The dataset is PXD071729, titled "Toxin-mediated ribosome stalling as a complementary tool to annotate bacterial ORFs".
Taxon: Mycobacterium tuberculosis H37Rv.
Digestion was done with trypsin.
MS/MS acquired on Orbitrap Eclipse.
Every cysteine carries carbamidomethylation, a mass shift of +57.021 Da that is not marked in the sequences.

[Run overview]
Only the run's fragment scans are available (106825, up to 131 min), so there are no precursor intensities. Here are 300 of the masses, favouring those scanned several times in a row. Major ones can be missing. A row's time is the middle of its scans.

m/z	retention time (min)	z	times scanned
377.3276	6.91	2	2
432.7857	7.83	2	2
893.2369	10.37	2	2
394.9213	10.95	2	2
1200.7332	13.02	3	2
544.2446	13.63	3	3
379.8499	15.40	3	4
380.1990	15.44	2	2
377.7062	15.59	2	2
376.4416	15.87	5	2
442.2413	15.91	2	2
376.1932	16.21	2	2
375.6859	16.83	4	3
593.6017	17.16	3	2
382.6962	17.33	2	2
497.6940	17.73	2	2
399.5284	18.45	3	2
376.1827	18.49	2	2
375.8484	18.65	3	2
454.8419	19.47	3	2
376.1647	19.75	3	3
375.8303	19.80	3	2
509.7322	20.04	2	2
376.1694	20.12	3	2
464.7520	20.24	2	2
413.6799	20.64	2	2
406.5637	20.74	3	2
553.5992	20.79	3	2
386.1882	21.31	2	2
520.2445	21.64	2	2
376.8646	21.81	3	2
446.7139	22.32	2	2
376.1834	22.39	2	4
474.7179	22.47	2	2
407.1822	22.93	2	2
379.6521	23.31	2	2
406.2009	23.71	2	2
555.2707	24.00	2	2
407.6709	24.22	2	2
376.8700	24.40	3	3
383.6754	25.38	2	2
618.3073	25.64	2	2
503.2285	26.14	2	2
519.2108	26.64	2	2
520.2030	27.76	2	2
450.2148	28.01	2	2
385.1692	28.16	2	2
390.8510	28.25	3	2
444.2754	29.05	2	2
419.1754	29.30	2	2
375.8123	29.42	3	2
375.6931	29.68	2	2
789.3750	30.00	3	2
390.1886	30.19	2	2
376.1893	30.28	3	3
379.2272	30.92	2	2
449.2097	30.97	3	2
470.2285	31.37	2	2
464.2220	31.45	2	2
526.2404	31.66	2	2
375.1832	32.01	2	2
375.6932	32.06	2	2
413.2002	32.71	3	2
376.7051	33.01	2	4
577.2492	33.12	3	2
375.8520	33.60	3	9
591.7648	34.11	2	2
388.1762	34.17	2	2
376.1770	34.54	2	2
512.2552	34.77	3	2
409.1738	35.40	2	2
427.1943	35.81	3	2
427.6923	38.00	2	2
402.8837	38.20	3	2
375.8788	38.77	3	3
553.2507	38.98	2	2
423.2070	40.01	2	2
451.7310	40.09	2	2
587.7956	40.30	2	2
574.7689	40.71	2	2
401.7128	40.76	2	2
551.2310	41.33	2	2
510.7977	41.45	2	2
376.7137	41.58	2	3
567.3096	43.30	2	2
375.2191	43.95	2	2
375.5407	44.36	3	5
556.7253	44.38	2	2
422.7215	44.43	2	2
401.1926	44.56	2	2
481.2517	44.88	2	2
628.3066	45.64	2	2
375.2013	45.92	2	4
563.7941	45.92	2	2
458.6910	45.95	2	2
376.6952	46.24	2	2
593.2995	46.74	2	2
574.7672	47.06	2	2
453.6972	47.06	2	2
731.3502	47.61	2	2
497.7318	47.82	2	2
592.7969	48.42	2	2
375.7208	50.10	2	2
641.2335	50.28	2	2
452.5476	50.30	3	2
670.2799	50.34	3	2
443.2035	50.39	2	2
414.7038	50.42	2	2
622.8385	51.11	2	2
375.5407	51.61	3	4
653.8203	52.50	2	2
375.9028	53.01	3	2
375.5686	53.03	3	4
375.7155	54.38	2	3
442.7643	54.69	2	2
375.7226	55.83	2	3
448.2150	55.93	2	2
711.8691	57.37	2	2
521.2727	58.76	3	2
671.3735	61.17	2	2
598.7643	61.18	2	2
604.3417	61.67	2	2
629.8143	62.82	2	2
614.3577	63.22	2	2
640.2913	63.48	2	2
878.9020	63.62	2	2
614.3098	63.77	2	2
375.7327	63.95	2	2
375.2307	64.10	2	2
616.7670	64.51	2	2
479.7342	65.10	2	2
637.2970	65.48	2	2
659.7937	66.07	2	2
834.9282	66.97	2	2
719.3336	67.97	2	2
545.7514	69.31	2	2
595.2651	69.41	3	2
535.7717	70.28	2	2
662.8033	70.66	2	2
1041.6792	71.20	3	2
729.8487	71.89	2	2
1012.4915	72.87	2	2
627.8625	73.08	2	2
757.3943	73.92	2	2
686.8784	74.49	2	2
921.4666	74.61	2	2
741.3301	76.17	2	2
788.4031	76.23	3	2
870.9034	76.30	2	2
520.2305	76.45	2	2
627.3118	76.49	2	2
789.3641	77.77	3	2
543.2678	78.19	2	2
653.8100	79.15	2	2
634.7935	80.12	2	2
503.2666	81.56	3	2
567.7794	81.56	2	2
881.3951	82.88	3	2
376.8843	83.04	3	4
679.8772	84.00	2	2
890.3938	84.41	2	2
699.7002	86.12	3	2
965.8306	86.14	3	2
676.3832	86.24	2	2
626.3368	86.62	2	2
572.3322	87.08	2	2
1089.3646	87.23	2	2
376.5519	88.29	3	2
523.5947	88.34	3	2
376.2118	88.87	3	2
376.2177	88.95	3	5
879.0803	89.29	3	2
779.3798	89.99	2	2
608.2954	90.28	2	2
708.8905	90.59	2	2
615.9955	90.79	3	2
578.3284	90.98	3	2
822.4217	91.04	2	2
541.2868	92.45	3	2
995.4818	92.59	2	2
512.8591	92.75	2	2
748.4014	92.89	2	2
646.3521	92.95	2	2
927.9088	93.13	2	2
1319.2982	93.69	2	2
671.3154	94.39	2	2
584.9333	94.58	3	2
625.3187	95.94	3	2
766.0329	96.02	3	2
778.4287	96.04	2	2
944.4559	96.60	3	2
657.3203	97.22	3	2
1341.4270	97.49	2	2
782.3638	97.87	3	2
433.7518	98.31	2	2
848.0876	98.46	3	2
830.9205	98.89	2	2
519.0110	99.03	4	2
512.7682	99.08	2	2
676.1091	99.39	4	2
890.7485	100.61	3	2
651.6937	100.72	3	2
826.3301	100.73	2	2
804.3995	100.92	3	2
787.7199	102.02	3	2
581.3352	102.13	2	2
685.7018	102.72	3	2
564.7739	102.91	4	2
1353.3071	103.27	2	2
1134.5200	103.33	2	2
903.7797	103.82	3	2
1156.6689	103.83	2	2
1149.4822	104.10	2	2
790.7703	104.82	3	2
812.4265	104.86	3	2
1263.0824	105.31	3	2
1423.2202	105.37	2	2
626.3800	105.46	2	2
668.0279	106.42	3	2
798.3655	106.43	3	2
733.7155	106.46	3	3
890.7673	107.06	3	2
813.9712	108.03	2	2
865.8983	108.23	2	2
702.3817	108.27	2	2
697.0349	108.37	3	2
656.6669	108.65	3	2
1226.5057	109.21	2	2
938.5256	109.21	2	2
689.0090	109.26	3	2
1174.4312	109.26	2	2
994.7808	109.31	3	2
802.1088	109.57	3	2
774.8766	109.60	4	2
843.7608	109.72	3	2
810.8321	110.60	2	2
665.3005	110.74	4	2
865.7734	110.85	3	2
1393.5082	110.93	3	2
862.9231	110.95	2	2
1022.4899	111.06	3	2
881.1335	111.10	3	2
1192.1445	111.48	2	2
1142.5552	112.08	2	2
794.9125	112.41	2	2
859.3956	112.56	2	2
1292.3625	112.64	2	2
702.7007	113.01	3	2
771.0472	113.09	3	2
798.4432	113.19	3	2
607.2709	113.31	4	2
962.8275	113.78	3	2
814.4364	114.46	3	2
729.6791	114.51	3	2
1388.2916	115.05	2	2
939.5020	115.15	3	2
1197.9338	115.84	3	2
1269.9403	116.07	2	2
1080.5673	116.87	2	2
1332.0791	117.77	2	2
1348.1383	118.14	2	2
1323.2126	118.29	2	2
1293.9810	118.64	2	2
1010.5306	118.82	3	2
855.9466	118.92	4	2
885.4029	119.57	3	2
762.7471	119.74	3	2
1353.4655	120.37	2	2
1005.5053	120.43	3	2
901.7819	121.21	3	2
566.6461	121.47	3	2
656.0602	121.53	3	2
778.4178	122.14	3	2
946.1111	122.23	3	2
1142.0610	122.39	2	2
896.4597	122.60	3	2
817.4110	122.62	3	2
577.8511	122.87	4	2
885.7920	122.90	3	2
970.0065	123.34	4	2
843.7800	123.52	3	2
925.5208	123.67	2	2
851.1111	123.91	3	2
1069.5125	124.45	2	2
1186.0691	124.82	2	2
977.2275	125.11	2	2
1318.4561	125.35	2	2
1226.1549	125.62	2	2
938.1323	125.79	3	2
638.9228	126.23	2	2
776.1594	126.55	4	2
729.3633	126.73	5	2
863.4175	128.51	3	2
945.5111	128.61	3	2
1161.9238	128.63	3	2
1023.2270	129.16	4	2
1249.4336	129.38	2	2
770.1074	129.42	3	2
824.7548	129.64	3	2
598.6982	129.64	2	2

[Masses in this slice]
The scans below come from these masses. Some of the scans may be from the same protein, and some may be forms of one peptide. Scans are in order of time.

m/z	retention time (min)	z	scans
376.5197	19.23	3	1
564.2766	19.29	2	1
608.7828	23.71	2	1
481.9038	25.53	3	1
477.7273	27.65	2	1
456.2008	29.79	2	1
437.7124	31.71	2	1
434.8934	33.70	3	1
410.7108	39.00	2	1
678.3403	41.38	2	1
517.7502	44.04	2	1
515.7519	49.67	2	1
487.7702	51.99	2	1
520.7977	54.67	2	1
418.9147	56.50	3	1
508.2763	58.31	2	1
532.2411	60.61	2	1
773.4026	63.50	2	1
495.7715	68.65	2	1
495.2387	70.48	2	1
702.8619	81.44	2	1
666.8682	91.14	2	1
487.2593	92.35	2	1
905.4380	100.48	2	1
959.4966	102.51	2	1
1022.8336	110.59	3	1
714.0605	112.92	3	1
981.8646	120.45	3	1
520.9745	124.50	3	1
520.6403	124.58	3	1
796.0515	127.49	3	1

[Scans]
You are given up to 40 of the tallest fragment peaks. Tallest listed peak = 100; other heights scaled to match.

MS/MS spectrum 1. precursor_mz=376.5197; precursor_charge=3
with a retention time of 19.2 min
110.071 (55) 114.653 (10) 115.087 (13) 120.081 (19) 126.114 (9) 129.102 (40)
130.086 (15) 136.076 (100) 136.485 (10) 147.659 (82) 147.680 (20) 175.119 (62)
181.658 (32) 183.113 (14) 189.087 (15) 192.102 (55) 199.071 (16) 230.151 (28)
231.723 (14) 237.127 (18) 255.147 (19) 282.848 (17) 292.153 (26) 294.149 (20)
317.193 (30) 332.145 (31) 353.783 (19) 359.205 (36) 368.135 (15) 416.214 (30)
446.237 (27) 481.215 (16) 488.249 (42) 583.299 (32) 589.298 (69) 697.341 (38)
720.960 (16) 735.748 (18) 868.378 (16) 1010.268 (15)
Assignments:
* 175.12 = y1 +R
* 317.19 = y3 +AA
* 446.24 = y4 +E
* 583.30 = y5 +H
* 292.15 = y5²⁺
* 697.34 = y6 +N
* 110.07 = immonium H
Call: LDTTNHEAAR, 0.99

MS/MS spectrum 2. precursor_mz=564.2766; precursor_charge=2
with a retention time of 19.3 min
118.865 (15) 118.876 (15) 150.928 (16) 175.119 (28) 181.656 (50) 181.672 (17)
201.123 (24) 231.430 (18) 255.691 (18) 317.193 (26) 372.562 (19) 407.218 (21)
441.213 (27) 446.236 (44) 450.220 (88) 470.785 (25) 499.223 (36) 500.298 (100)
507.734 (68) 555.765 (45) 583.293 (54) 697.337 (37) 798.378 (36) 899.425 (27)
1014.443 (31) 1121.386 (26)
The same neutral mass as scan 1, in a different charge state and at about the same time. Shared peaks include that scan's y1, y3, y4, y5 and y6.
Assignments:
* 175.12 = y1 +R
* 317.19 = y3 +AA
* 446.24 = y4 +E
* 583.29 = y5 +H
* 697.34 = y6 +N
* 798.38 = y7 +T
* 899.43 = y8 +T
* 450.22 = y8²⁺
* 1014.44 = y9 +D
* 507.73 = y9²⁺
* 441.21 = y8-H2O²⁺
* 499.22 = y9-NH3²⁺
* 201.12 = a2
* 555.77 = precursor-NH3²⁺
Call: LDTTNHEAAR, 0.99

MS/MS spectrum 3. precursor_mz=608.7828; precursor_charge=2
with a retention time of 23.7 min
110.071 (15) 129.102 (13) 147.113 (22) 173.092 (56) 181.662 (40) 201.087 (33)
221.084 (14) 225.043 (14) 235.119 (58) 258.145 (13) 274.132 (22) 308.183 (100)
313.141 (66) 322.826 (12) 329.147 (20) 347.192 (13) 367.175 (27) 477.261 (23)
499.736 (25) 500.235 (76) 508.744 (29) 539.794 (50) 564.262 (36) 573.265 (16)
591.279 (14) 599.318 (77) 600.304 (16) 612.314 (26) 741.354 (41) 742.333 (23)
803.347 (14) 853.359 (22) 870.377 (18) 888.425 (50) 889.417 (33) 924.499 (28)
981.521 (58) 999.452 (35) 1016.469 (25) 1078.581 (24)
Assignments:
* 147.11 = y1 +K
* 347.19 = y3 +AE
* 612.31 = y5 +HQ
* 741.35 = y6 +E
* 888.43 = y7 +F
* 1016.47 = y8 +Q
* 508.74 = y8²⁺
* 573.27 = y9²⁺ +E
* 201.09 = b2 +AE
* 329.15 = b3 +Q
* 870.38 = b7
* 129.10 = y1-H2O
* 258.15 = y2-H2O
* 999.45 = y8-NH3
* 499.74 = y8-H2O²⁺
* 500.24 = y8-NH3²⁺
* 564.26 = y9-H2O²⁺
* 853.36 = b7-NH3
* 173.09 = a2
* 110.07 = immonium H
Call: AEQFEHQAEK, 0.99

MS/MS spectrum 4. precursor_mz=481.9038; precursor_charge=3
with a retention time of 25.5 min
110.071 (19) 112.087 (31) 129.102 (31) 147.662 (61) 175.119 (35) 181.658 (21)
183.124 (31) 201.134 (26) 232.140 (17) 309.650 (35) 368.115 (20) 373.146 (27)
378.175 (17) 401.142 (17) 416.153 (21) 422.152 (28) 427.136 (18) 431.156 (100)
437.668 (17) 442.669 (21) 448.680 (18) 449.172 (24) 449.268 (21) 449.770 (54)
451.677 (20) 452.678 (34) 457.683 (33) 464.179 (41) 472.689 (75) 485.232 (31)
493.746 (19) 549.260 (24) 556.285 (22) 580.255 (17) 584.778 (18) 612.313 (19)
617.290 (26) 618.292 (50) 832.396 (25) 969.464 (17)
Assignments:
* 612.31 = y5
* 556.29 = b5
* 832.40 = b7 +FE
* 969.46 = b8 +H
* 485.23 = b8²⁺
* 549.26 = b9²⁺ +Q
* 584.78 = b10²⁺ +A
* 129.10 = y1-H2O
* 110.07 = immonium H
* 112.09 = immonium R-NH3
Call: ARAEQFEHQAEK, 0.90

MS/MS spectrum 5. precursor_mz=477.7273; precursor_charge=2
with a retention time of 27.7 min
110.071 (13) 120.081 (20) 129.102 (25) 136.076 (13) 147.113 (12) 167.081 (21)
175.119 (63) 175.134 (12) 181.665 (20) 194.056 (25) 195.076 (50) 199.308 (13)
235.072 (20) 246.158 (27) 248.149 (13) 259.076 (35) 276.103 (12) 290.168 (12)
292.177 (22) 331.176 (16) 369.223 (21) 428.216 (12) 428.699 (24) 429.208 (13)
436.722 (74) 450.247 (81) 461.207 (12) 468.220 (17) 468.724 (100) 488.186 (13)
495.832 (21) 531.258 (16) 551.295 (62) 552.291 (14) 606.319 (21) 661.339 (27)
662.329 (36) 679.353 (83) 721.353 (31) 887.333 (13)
Assignments:
* 175.12 = y1 +R
* 246.16 = y2 +A
* 450.25 = y4 +GF
* 551.30 = y5 +T
* 679.35 = y6 +Q
* 276.10 = b2 +QM(+15.99)
* 661.34 = y6-H2O
* 662.33 = y6-NH3
* 331.18 = y6-H2O²⁺
* 259.08 = b2-NH3
* 488.19 = b4-NH3
* 468.72 = precursor-H2O²⁺
* 120.08 = immonium F
Call: QM(+15.99)QTGFAR, 0.99

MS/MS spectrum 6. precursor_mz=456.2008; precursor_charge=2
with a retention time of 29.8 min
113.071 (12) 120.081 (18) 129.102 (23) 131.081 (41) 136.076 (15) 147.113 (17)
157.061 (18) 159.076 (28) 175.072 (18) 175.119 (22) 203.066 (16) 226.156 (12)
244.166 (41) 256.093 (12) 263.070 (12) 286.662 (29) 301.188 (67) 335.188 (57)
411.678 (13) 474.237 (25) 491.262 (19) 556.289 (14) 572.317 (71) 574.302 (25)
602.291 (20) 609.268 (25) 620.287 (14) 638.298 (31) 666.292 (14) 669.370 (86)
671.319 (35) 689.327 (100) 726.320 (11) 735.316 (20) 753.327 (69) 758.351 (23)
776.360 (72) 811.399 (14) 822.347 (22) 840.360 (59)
Assignments:
* 666.29 = y5
* 753.33 = y6 +S
* 840.36 = y7 +S
* 159.08 = b2 +AS
* 735.32 = y6-H2O
* 822.35 = y7-H2O
* 131.08 = a2
* 474.24 = int SWVT
Call: ASSWVTCT, 0.90

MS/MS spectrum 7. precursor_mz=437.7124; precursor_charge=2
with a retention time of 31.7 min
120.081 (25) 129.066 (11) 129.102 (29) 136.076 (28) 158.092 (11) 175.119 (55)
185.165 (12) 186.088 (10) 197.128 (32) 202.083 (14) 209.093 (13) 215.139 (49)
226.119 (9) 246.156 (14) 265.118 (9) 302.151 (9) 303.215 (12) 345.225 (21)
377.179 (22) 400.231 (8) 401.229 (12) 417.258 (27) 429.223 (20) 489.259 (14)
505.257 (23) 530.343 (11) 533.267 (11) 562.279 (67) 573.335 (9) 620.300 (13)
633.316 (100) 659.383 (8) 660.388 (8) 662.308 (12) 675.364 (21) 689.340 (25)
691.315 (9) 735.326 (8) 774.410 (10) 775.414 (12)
Assignments:
* 175.12 = y1 +R
* 489.26 = y3 +QW
* 689.34 = y5 +AE
* 186.09 = b2 +AN
* 158.09 = a2
Call: ANAEQWR, 0.80
Probably mixed in: RGQSFDSGVSDR/3 at m/z 437.54, with y3 377.18, b4 429.22, y5 533.27, y6 620.30, b6 691.32, y7 735.33

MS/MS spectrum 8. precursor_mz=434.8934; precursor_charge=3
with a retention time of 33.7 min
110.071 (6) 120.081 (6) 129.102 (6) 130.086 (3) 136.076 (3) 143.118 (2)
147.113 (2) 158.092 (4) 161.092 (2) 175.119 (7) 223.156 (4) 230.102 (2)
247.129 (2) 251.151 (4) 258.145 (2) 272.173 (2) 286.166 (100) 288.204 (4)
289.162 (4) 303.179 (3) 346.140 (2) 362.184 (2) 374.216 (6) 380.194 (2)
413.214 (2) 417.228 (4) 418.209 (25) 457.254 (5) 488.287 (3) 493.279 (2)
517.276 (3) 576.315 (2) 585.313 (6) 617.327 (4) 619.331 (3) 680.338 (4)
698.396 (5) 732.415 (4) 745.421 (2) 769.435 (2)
Assignments:
* 175.12 = y1 +R
* 288.20 = y2 +L
* 488.29 = y4 +AE
* 617.33 = y5 +E
* 745.42 = y6 +K
* 158.09 = a2
Call: NAATAEKEAELR, 0.90
Probably mixed in: HLELTEK/2 at m/z 435.24, with y1 147.11, b2 251.15, b3 380.19, b4 493.28, y5 619.33, y6 732.42

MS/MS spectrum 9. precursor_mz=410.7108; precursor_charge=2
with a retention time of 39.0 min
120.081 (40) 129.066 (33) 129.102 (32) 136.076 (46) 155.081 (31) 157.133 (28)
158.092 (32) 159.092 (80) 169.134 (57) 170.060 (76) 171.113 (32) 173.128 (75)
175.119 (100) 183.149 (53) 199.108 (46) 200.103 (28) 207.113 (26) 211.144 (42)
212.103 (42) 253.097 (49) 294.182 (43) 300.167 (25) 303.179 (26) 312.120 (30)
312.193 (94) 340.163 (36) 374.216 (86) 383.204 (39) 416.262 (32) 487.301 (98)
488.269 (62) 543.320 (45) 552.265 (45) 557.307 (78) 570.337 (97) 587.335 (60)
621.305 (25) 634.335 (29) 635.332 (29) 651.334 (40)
Assignments:
* 175.12 = y1 +R
* 416.26 = y4 +VAA
* 487.30 = y5 +A
* 634.34 = y6 +M(+15.99)
* 158.09 = y1-NH3
* 300.17 = y3-NH3
* 570.34 = y6-CH4SO
* 159.09 = immonium W
Call: WM(+15.99)AVAAR, 0.99

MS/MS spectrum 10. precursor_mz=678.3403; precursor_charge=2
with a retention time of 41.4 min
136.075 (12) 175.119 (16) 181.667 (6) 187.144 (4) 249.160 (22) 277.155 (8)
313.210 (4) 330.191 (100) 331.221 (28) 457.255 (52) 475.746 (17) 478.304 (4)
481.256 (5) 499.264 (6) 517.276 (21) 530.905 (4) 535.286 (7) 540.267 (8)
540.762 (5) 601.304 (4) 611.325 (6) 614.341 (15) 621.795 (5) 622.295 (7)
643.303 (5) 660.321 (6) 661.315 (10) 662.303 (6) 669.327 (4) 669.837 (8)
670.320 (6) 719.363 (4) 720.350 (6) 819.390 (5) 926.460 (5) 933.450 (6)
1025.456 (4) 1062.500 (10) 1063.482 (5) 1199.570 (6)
Assignments:
* 175.12 = y1 +R
* 331.22 = y2 +R
* 475.75 = y9²⁺
* 540.27 = y10²⁺ +E
* 621.80 = y11²⁺ +Y
* 277.16 = b2 +LY
* 1025.46 = b10
* 313.21 = y2-H2O
* 719.36 = y6-H2O
* 720.35 = y6-NH3
* 933.45 = y9-NH3
* 1062.50 = y10-NH3
* 601.30 = b6-H2O
* 249.16 = a2
* 669.33 = precursor-H2O²⁺
* 669.84 = precursor-NH3²⁺
* 136.08 = immonium Y
* 622.30 = y11²⁺+i
Call: LYEGGVYAGDRR, 0.90

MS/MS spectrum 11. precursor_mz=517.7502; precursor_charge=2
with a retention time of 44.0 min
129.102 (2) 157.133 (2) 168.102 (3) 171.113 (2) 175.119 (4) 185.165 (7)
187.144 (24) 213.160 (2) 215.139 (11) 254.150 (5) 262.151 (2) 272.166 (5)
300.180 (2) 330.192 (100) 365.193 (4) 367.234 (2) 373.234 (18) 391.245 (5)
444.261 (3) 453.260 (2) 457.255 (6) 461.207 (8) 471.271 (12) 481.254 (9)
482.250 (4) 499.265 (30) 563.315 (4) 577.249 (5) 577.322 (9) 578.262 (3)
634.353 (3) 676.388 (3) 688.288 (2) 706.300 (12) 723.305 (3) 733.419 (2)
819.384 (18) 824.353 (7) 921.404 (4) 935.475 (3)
Assignments:
* 175.12 = y1 +R
* 365.19 = y2 +W(+3.99)
* 723.31 = y5 +QDD
* 824.35 = y6 +T
* 921.40 = y7 +P
* 461.21 = y7²⁺
Call: IPTQDDW(+3.99)R, 0.40

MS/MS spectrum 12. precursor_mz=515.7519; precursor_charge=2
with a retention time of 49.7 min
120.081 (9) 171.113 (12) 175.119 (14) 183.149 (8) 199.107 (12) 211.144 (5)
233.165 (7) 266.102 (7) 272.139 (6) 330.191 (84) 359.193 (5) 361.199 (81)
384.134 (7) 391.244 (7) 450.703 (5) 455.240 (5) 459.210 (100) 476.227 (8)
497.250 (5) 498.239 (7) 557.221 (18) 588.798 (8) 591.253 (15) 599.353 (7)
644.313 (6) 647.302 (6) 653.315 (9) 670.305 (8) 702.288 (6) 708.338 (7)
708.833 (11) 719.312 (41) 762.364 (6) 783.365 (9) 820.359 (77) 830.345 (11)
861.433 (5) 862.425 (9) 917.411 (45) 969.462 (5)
Assignments:
* 175.12 = y1 +R
* 361.20 = y2 +W
* 476.23 = y3 +D
* 591.25 = y4 +D
* 719.31 = y5 +Q
* 820.36 = y6 +T
* 917.41 = y7 +P
* 459.21 = y7²⁺
* 211.14 = b2 +IP
* 670.31 = b6
* 702.29 = y5-NH3
* 183.15 = a2
* 171.11 = int PT-CO
* 199.11 = int PT
* 557.22 = int PTQDD
Call: IPTQDDWR, 0.99

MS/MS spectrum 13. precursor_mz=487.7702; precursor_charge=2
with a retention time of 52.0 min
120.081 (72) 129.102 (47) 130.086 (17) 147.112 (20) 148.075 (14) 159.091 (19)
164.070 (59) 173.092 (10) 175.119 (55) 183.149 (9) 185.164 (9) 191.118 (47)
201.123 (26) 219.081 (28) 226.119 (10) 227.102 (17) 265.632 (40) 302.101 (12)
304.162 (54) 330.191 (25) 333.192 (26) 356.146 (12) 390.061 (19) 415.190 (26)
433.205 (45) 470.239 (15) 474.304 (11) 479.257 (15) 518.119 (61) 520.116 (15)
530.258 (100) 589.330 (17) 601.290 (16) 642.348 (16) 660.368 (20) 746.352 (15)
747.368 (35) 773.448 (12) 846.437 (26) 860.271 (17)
Assignments:
* 147.11 = y1 +K
* 333.19 = y2 +W
* 747.37 = y6
* 846.44 = y7 +V
* 642.35 = b6
* 129.10 = y1-H2O
* 130.09 = y1-NH3
* 479.26 = precursor-NH3²⁺
* 159.09 = immonium W
Call: KVDDALWK, 0.99

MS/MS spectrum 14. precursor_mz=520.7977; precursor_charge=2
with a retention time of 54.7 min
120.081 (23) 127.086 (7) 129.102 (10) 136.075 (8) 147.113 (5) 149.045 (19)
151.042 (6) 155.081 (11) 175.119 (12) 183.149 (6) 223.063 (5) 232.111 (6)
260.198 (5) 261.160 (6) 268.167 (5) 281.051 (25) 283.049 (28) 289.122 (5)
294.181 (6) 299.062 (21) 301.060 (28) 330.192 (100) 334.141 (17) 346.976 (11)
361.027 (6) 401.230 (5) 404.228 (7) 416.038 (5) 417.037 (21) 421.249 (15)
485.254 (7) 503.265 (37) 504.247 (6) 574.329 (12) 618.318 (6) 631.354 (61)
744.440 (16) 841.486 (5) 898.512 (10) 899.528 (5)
Assignments:
* 175.12 = y1 +R
* 404.23 = y3 +TQ
* 574.33 = y5 +AV
* 631.35 = y6 +G
* 744.44 = y7 +L
* 841.49 = y8 +P
* 421.25 = y8²⁺
* 898.51 = y9 +G
* 268.17 = int GPL
Call: AAGPLGAVTQR, 0.99

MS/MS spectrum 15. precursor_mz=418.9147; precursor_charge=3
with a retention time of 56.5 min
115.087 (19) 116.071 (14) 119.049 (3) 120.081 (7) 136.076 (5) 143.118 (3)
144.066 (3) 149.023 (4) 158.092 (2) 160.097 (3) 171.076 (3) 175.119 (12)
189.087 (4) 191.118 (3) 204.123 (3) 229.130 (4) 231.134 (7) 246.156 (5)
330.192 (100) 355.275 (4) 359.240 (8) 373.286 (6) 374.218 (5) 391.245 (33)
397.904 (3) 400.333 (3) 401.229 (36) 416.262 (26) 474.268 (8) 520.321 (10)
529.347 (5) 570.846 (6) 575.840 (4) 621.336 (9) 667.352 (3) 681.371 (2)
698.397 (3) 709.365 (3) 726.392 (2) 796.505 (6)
Assignments:
* 175.12 = y1 +R
* 246.16 = y2 +A
* 359.24 = y3 +I
* 416.26 = y4 +G
* 529.35 = y5 +I
* 796.51 = y8 +PGL
* 520.32 = y10²⁺ +SR
* 570.85 = y11²⁺ +T
* 726.39 = b7
* 158.09 = y1-NH3
* 229.13 = y2-NH3
* 709.37 = b7-NH3
* 698.40 = a7
Call: NTSRPGLIGIAR, 0.99

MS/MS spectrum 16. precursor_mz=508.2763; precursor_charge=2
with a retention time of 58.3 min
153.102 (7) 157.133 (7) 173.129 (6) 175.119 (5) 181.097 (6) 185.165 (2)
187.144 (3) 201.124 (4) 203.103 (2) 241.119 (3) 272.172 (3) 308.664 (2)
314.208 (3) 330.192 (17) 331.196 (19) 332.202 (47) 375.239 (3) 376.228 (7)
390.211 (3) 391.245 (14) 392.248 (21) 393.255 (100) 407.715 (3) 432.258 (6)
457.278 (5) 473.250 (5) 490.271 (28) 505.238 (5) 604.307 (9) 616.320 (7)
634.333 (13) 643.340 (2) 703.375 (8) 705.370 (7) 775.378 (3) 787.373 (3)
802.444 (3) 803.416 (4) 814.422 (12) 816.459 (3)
Assignments: no assignments
Call: unassigned

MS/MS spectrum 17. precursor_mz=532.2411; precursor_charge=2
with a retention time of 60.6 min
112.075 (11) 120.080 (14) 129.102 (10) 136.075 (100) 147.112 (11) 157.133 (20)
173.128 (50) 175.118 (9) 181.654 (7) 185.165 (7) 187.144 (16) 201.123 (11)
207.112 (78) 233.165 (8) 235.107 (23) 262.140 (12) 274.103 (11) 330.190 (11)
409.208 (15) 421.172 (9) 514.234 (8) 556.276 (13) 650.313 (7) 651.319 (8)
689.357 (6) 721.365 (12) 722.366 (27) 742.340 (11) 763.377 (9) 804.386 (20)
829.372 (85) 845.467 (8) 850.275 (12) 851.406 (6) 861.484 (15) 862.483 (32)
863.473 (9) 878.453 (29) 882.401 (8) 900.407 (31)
Assignments:
* 147.11 = y1 +K
* 262.14 = y2 +D
* 409.21 = y3 +F
* 556.28 = y4 +F
* 742.34 = y6 +GE
* 829.37 = y7 +S
* 900.41 = y8 +A
* 235.11 = b2 +YA
* 129.10 = y1-H2O
* 882.40 = y8-H2O
* 207.11 = a2
* 274.10 = int SGE
* 421.17 = int SGEF
* 120.08 = immonium F
* 136.08 = immonium Y
Call: YASGEFFDK, 0.99

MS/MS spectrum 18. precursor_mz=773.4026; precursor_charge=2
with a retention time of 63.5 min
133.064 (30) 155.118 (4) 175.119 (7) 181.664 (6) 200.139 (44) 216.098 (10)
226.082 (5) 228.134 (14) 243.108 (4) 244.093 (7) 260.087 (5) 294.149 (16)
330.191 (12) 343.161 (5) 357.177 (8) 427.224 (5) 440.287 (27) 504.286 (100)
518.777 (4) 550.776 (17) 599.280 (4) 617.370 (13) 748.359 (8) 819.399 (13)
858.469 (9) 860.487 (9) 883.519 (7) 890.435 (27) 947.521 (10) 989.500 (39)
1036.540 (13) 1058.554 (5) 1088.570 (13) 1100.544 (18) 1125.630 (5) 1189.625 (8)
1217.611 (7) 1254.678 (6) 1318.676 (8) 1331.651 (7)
Assignments:
* 294.15 = y2 +M(+15.99)K
* 504.29 = y4 +PI
* 617.37 = y5 +I
* 860.49 = y8 +SGV
* 947.52 = y9 +S
* 1189.63 = y11 +NQ
* 1318.68 = y12 +E
* 228.13 = b2 +NI
* 357.18 = b3 +E
* 599.28 = b5 +NQ
* 440.29 = y4-CH4SO
* 1058.55 = y10-NH3
* 1125.63 = y11-CH4SO
* 1254.68 = y12-CH4SO
* 200.14 = a2
* 216.10 = int QS
* 226.08 = int EN-H2O
* 243.11 = int NQ
* 244.09 = int EN
Call: NIENQSSGVIPIM(+15.99)K, 0.99

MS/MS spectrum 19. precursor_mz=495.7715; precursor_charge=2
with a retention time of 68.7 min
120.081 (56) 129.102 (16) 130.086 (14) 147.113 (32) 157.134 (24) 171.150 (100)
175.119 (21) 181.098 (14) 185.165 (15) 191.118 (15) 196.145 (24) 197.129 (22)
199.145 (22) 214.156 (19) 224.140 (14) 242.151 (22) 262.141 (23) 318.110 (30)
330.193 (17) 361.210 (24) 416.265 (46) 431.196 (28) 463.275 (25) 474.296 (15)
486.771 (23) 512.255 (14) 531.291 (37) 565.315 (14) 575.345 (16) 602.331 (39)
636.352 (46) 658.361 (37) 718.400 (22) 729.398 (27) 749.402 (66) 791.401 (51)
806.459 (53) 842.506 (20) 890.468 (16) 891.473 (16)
Assignments:
* 175.12 = y1 +R
* 416.27 = y4 +AGI
* 531.29 = y5 +D
* 602.33 = y6 +A
* 749.40 = y7 +F
* 242.15 = b2 +QL
* 224.14 = b2-H2O
* 214.16 = a2
* 486.77 = precursor-H2O²⁺
* 120.08 = immonium F
Call: QLFADAGIR, 0.99

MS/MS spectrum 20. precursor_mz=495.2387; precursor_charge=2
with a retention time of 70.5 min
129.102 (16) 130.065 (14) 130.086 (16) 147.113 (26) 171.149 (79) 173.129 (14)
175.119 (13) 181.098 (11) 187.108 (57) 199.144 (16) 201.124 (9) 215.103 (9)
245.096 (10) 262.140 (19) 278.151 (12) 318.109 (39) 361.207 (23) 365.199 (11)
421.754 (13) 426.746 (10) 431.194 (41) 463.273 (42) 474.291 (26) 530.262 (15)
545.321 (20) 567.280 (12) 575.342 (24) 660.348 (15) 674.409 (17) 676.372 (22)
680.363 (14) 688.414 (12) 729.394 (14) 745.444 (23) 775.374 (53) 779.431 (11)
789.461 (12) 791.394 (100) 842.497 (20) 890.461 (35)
Assignments:
* 175.12 = y1 +R
* 545.32 = y4 +ALW
* 660.35 = y5 +D
* 775.37 = y6 +D
* 215.10 = b2 +DV
* 187.11 = a2
Call: DVDDALWR, 0.99
Probably mixed in: M(+15.99)PAVTDLVK/2 at m/z 495.27, with y1 147.11, b2 245.10, y4 474.29, y5 575.34, y6 674.41, y7 745.44, y8 842.50

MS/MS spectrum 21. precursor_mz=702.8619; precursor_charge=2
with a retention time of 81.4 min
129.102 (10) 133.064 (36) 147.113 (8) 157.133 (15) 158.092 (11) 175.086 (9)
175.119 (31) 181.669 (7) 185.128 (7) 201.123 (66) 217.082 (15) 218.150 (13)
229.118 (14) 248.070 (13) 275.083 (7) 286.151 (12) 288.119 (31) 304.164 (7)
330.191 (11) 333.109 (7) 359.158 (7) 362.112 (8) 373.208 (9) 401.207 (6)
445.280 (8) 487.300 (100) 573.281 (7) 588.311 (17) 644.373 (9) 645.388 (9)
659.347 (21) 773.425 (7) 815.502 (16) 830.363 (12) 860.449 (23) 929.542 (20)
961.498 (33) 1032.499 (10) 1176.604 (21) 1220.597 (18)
Assignments:
* 147.11 = y1 +K
* 218.15 = y2 +A
* 445.28 = y4 +NI
* 645.39 = y6 +SL
* 815.50 = y8 +LG
* 929.54 = y9 +N
* 1176.60 = y11 +SC
* 229.12 = b2 +DI
* 129.10 = y1-H2O
* 201.12 = a2
* 362.11 = int SCN
Call: DISCNLGSLNIAK, 0.99

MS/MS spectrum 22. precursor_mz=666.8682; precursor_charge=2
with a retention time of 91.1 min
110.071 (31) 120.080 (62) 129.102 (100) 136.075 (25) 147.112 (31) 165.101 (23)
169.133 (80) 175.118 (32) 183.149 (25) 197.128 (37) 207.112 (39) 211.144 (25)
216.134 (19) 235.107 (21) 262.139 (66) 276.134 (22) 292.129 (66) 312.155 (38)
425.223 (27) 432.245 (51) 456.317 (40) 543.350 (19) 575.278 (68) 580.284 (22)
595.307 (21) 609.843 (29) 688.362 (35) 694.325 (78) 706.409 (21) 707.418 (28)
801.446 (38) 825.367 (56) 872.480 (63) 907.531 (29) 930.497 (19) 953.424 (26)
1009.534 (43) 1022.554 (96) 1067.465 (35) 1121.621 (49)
Assignments:
* 175.12 = y1 +R
* 930.50 = y10
* 120.08 = immonium F
Call: FAIAAAETVAAAAR, 0.60
Probably mixed in: FQSALDGTLNQMNNGSFR/3 at m/z 667.31, with b2 276.13, y5 580.28, y6 694.33, y7 825.37, y8 953.42, y9 1067.47

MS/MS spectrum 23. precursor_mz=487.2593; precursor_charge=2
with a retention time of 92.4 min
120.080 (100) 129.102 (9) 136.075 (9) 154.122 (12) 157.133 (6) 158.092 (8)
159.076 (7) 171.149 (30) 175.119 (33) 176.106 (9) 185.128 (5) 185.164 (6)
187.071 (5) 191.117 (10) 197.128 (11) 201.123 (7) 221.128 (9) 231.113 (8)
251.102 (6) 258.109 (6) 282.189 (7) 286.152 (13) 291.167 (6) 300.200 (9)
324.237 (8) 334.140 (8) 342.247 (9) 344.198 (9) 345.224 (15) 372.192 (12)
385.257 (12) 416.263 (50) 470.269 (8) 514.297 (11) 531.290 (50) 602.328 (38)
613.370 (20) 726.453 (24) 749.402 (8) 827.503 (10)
Against scan 19, the neutral mass is about 17.02 Da lighter. Recurring here: that scan's y1, y4, y5, y6 and y7.
Assignments:
* 175.12 = y1 +R
* 345.22 = y3 +GI
* 416.26 = y4 +A
* 531.29 = y5 +D
* 602.33 = y6 +A
* 749.40 = y7 +F
* 372.19 = b3 +(-17.03)-QLF
* 158.09 = y1-NH3
* 197.13 = a2
* 344.20 = a3
* 159.08 = int AD-CO
* 187.07 = int AD
* 258.11 = int ADA
* 334.14 = int FAD
* 120.08 = immonium F
Call: (-17.03)-QLFADAGIR, 0.99
Probably mixed in: FTLVEPLR/2 at m/z 487.79, with y3 385.26, y4 514.30, y5 613.37, y6 726.45, y7 827.50

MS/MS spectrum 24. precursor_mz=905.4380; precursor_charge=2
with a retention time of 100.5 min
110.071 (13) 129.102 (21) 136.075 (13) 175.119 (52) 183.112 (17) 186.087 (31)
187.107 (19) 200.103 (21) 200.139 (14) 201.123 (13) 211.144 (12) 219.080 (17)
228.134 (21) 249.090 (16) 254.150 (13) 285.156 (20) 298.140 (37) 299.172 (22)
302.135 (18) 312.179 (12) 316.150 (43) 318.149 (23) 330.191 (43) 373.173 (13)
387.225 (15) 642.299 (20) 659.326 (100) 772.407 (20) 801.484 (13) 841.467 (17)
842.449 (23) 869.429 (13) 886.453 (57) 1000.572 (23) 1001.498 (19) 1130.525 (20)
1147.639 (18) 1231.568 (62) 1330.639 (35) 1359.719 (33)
Assignments:
* 175.12 = y1 +R
* 801.48 = y7
* 1000.57 = y9 +AQ
* 1147.64 = y10 +F
* 1359.72 = y12 +PD
* 249.09 = b2 +TM(+15.99)
Call: TM(+15.99)DSPDFAQTIEVAIR, 0.90
Probably mixed in: LSDVAQVAM(+15.99)VQNLVTEDNLPSYHR/3 at m/z 905.79, with b2 201.12, y2 312.18, b3 316.15, y5 659.33, y6 772.41, y7 886.45, y9 1130.53, y10 1231.57, y11 1330.64

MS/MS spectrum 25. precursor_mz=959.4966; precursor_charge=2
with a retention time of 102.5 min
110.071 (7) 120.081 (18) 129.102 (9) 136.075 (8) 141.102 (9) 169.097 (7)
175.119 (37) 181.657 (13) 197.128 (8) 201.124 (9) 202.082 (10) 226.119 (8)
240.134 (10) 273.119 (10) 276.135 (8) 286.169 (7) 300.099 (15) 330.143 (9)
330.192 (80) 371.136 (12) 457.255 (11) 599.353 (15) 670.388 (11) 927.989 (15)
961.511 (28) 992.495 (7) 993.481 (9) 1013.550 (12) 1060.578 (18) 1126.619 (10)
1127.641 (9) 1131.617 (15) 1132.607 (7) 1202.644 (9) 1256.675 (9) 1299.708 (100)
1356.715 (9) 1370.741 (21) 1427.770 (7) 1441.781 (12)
Assignments:
* 175.12 = y1 +R
* 599.35 = y5
* 670.39 = y6 +A
* 961.51 = y9 +GSF
* 1060.58 = y10 +V
* 1131.62 = y11 +A
* 1202.64 = y12 +A
* 1299.71 = y13 +P
* 1370.74 = y14 +A
* 1441.78 = y15 +A
* 202.08 = b2 +NS
* 273.12 = b3 +A
* 330.14 = b4 +G
* 141.10 = int AP-CO
* 169.10 = int AP
* 197.13 = int PV
* 240.13 = int AAP
* 276.14 = int AGF
* 120.08 = immonium F
Call: NSAGFAAPAAVGSFAPVLDR, 0.99

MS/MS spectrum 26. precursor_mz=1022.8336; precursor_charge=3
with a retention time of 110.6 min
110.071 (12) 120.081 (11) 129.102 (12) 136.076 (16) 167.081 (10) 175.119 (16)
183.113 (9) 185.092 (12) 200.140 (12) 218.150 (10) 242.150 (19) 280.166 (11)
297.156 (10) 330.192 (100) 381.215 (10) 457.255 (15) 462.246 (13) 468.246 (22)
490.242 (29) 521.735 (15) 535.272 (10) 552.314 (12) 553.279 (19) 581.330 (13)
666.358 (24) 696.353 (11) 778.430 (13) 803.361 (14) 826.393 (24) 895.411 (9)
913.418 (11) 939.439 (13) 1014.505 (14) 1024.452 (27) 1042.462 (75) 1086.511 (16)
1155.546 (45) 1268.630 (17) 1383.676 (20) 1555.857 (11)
Assignments:
* 218.15 = y2 +AK
* 381.22 = y3 +Y
* 468.25 = y4 +S
* 581.33 = y5 +L
* 696.35 = y6 +D
* 939.44 = y8 +NE
* 1086.51 = y9 +F
* 1383.68 = y12 +PSL
* 553.28 = b5
* 666.36 = b6 +L
* 826.39 = b7 +C
* 913.42 = b8 +S
* 1042.46 = b9 +E
* 521.74 = b9²⁺
* 1155.55 = b10 +I
* 1268.63 = b11 +L
* 129.10 = y1-H2O
* 200.14 = y2-H2O
* 895.41 = b8-H2O
* 1024.45 = b9-H2O
* 167.08 = int PS-H2O
* 185.09 = int PS
* 242.15 = int LQ
* 110.07 = immonium H
* 120.08 = immonium F
* 136.08 = immonium Y
Call: ITHSNLCSEILQVSTPSLFNEDLSYAK, 0.90

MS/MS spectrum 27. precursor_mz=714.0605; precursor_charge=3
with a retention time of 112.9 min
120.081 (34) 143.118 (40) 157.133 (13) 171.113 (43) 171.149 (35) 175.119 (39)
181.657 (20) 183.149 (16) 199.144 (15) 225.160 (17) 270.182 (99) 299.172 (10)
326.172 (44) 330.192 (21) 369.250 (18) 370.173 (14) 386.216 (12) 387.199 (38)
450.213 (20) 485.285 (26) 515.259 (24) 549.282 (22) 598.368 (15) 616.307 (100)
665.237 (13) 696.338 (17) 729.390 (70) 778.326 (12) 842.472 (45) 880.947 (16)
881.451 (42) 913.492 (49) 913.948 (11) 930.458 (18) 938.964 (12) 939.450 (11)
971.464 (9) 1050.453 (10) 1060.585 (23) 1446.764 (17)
Assignments:
* 175.12 = y1 +R
* 387.20 = y3 +PD
* 515.26 = y4 +Q
* 616.31 = y5 +T
* 729.39 = y6 +I
* 842.47 = y7 +L
* 1060.59 = y9 +FA
* 1446.76 = y13
* 171.11 = b2 +AV
* 270.18 = b3 +V
* 369.25 = b4 +V
* 370.17 = y3-NH3
* 143.12 = a2
* 171.15 = int VV-CO
* 199.14 = int VV
* 326.17 = int PLD
* 120.08 = immonium F
Call: AVVVPLDPTSTFALITQPDR, 0.99

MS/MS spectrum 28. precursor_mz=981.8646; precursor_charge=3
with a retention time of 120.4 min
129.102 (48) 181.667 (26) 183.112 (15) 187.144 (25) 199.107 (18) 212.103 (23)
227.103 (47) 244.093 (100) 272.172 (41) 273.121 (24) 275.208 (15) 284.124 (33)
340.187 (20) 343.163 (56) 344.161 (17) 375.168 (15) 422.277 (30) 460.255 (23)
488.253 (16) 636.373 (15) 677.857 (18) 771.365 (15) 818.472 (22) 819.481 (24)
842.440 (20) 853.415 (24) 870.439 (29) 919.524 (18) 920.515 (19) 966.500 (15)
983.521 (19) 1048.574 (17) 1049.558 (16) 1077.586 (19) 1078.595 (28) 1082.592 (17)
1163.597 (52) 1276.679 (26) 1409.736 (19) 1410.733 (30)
Assignments:
* 275.21 = y2 +KK
* 422.28 = y3 +F
* 818.47 = y7
* 919.52 = y8 +T
* 1048.57 = y9 +E
* 1163.60 = y10 +D
* 1276.68 = y11 +I
* 375.17 = b3 +YPN
* 488.25 = b4 +L
* 771.37 = b7 +GPE
* 870.44 = b8 +V
* 983.52 = b9 +L
* 1082.59 = b10 +V
* 129.10 = y1-H2O
* 1078.60 = y20-NH3²⁺
* 853.42 = b8-NH3
* 966.50 = b9-NH3
* 460.26 = a4
* 842.44 = a8
* 273.12 = int TNG
* 284.12 = int GPE
* 340.19 = int PEI
Call: YPNLGPEVLVTNGVTLIDETGPEIFKK, 0.98

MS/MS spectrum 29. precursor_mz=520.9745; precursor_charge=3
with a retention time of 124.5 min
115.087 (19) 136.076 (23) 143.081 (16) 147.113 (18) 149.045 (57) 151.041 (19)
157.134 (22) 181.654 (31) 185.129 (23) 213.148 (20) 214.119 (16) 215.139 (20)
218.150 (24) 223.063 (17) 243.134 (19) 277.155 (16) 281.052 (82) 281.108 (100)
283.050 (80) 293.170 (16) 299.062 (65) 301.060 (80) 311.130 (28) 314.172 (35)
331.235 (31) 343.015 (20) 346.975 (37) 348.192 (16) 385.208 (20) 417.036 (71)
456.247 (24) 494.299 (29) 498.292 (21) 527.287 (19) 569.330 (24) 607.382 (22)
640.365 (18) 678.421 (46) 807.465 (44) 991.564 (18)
Assignments:
* 147.11 = y1 +K
* 218.15 = y2 +A
* 331.24 = y3 +L
* 494.30 = y4 +Y
* 607.38 = y5 +L
* 678.42 = y6 +A
* 807.47 = y7 +E
* 143.08 = b2 +AA
* 214.12 = b3 +A
* 456.25 = b5 +LE
* 569.33 = b6 +L
* 640.37 = b7 +A
* 115.09 = a2
* 314.17 = int ALE
* 348.19 = int ALY
* 385.21 = int AALE
* 136.08 = immonium Y
Call: AAALELALEALYLAK picked at isotope +1, 0.99

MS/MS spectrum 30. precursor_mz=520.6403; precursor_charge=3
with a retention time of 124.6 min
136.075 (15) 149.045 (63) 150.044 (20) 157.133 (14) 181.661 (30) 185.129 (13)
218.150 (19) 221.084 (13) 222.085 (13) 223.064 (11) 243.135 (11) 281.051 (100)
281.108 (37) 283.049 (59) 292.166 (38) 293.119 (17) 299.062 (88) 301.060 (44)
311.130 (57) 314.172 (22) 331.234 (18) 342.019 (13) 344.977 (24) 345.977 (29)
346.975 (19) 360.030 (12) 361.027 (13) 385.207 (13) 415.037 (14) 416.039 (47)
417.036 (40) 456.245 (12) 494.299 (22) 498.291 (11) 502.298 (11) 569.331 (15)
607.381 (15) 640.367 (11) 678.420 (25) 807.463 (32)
Assignments:
* 218.15 = y2 +AK
* 331.23 = y3 +L
* 494.30 = y4 +Y
* 607.38 = y5 +L
* 678.42 = y6 +A
* 807.46 = y7 +E
* 456.25 = b5
* 569.33 = b6 +L
* 640.37 = b7 +A
* 136.08 = immonium Y
Call: AAALELALEALYLAK, 0.99

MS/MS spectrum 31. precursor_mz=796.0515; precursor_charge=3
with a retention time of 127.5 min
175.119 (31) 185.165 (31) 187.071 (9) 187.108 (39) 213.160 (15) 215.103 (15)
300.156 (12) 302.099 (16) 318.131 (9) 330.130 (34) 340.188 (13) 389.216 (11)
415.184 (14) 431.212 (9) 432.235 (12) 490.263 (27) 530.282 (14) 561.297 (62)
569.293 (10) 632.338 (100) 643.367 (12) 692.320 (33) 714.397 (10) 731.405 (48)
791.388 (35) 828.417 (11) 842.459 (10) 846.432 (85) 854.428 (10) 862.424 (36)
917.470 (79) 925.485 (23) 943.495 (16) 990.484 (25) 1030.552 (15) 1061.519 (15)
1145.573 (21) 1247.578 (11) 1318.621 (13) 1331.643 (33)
Assignments:
* 175.12 = y1 +R
* 432.24 = y3 +AW
* 692.32 = y5 +ME
* 791.39 = y6 +V
* 862.42 = y7 +A
* 990.48 = y8 +Q
* 1061.52 = y9 +A
* 1247.58 = y11 +DA
* 1318.62 = y12 +A
* 215.10 = b2 +DV
* 330.13 = b3 +D
* 187.11 = a2
* 340.19 = int PLE
* 569.29 = int PLETQ
Call: DVDAPLETQVADAAQAVMEAWR, 0.99
Probably mixed in: VITTDLAQTLGEDLADVAATVDR/3 at m/z 796.42, with b2 213.16, y3 389.22, y4 490.26, b5 530.28, y5 561.30, y6 632.34, b6 643.37, y7 731.41, b8 842.46, y8 846.43, y9 917.47, y10 1030.55, y11 1145.57, y13 1331.64

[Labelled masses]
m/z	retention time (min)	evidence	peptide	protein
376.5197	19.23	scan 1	LDTTNHEAAR	Conserved alanine and arginine rich protein (I6XF60)
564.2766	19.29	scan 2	LDTTNHEAAR	Conserved alanine and arginine rich protein (I6XF60)
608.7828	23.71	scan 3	AEQFEHQAEK	Conserved alanine and arginine rich protein (I6XF60)
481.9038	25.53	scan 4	ARAEQFEHQAEK	Conserved alanine and arginine rich protein (I6XF60)
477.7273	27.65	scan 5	QM(+15.99)QTGFAR	nuoL
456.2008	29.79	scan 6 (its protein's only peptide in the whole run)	ASSWVTCT	Uncharacterized protein (A0A655FZ18) (rests on one peptide)
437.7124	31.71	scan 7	ANAEQWR (uncertain)	Conserved alanine and arginine rich protein (I6XF60), if the peptide is right
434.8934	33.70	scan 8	NAATAEKEAELR	Conserved alanine and arginine rich protein (I6XF60)
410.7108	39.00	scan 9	WM(+15.99)AVAAR	Probable transcriptional regulatory protein (Possibly ArsR-family) (O53773)
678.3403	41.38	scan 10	LYEGGVYAGDRR	SteA-like C-terminal domain-containing protein (O33198)
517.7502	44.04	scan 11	IPTQDDW(+3.99)R (only a guess)	nrdE, if the peptide is right
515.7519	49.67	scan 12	IPTQDDWR	nrdE
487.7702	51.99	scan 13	KVDDALWK	Conserved alanine and arginine rich protein (I6XF60)
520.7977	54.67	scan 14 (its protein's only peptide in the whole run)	AAGPLGAVTQR	Conserved protein (O06198) (rests on one peptide)
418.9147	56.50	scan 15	NTSRPGLIGIAR	SteA-like C-terminal domain-containing protein (O33198)
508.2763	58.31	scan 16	unlabelled	-
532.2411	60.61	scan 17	YASGEFFDK	nrdE
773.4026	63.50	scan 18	NIENQSSGVIPIM(+15.99)K	nrdE
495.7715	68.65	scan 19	QLFADAGIR	nrdE
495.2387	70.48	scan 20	DVDDALWR	Conserved alanine and arginine rich protein (I6XF60)
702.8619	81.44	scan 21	DISCNLGSLNIAK	nrdE
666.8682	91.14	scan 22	FAIAAAETVAAAAR (uncertain)	Possible magnesium chelatase (P71552), if the peptide is right
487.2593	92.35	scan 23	(-17.03)-QLFADAGIR	nrdE
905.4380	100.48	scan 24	TM(+15.99)DSPDFAQTIEVAIR	nrdE
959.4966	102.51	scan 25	NSAGFAAPAAVGSFAPVLDR	Probable transcriptional regulatory protein (Possibly ArsR-family) (O53773)
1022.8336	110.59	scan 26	ITHSNLCSEILQVSTPSLFNEDLSYAK	nrdE
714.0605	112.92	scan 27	AVVVPLDPTSTFALITQPDR	Probable transcriptional regulatory protein (Possibly ArsR-family) (O53773)
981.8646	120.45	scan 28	YPNLGPEVLVTNGVTLIDETGPEIFKK	SteA-like C-terminal domain-containing protein (O33198)
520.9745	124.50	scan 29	AAALELALEALYLAK picked at isotope +1	Possible magnesium chelatase (P71552)
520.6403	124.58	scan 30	AAALELALEALYLAK	Possible magnesium chelatase (P71552)
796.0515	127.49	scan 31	DVDAPLETQVADAAQAVMEAWR	Probable transcriptional regulatory protein (Possibly ArsR-family) (O53773)

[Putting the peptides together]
- Scans 1, 2, 3, 4, 8, 13 and 20: 6 peptides of Conserved alanine and arginine rich protein (Rv2731, I6XF60). These scans cover residues 213-220, 290-297, 311-322, 338-347 and 404-415 of its 450 residues. Scan 7 may belong here too.
- Scans 9, 25, 27 and 31: 4 peptides of Probable transcriptional regulatory protein (Possibly ArsR-family) (Rv0576, O53773). These scans cover residues 108-127, 131-137, 310-331 and 398-417 of its 434 residues.
- Scans 10, 15 and 28: 3 peptides of SteA-like C-terminal domain-containing protein (Rv1697, O33198). These scans cover residues 10-21, 73-99 and 108-119 of its 393 residues.
- Scans 12, 17, 18, 19, 21, 23, 24 and 26: 7 peptides of Ribonucleoside-diphosphate reductase subunit alpha (nrdE, P9WH75). These scans cover residues 234-247, 393-419, 423-451, 539-547 and 562-578 of its 725 residues. Scan 11 may belong here too.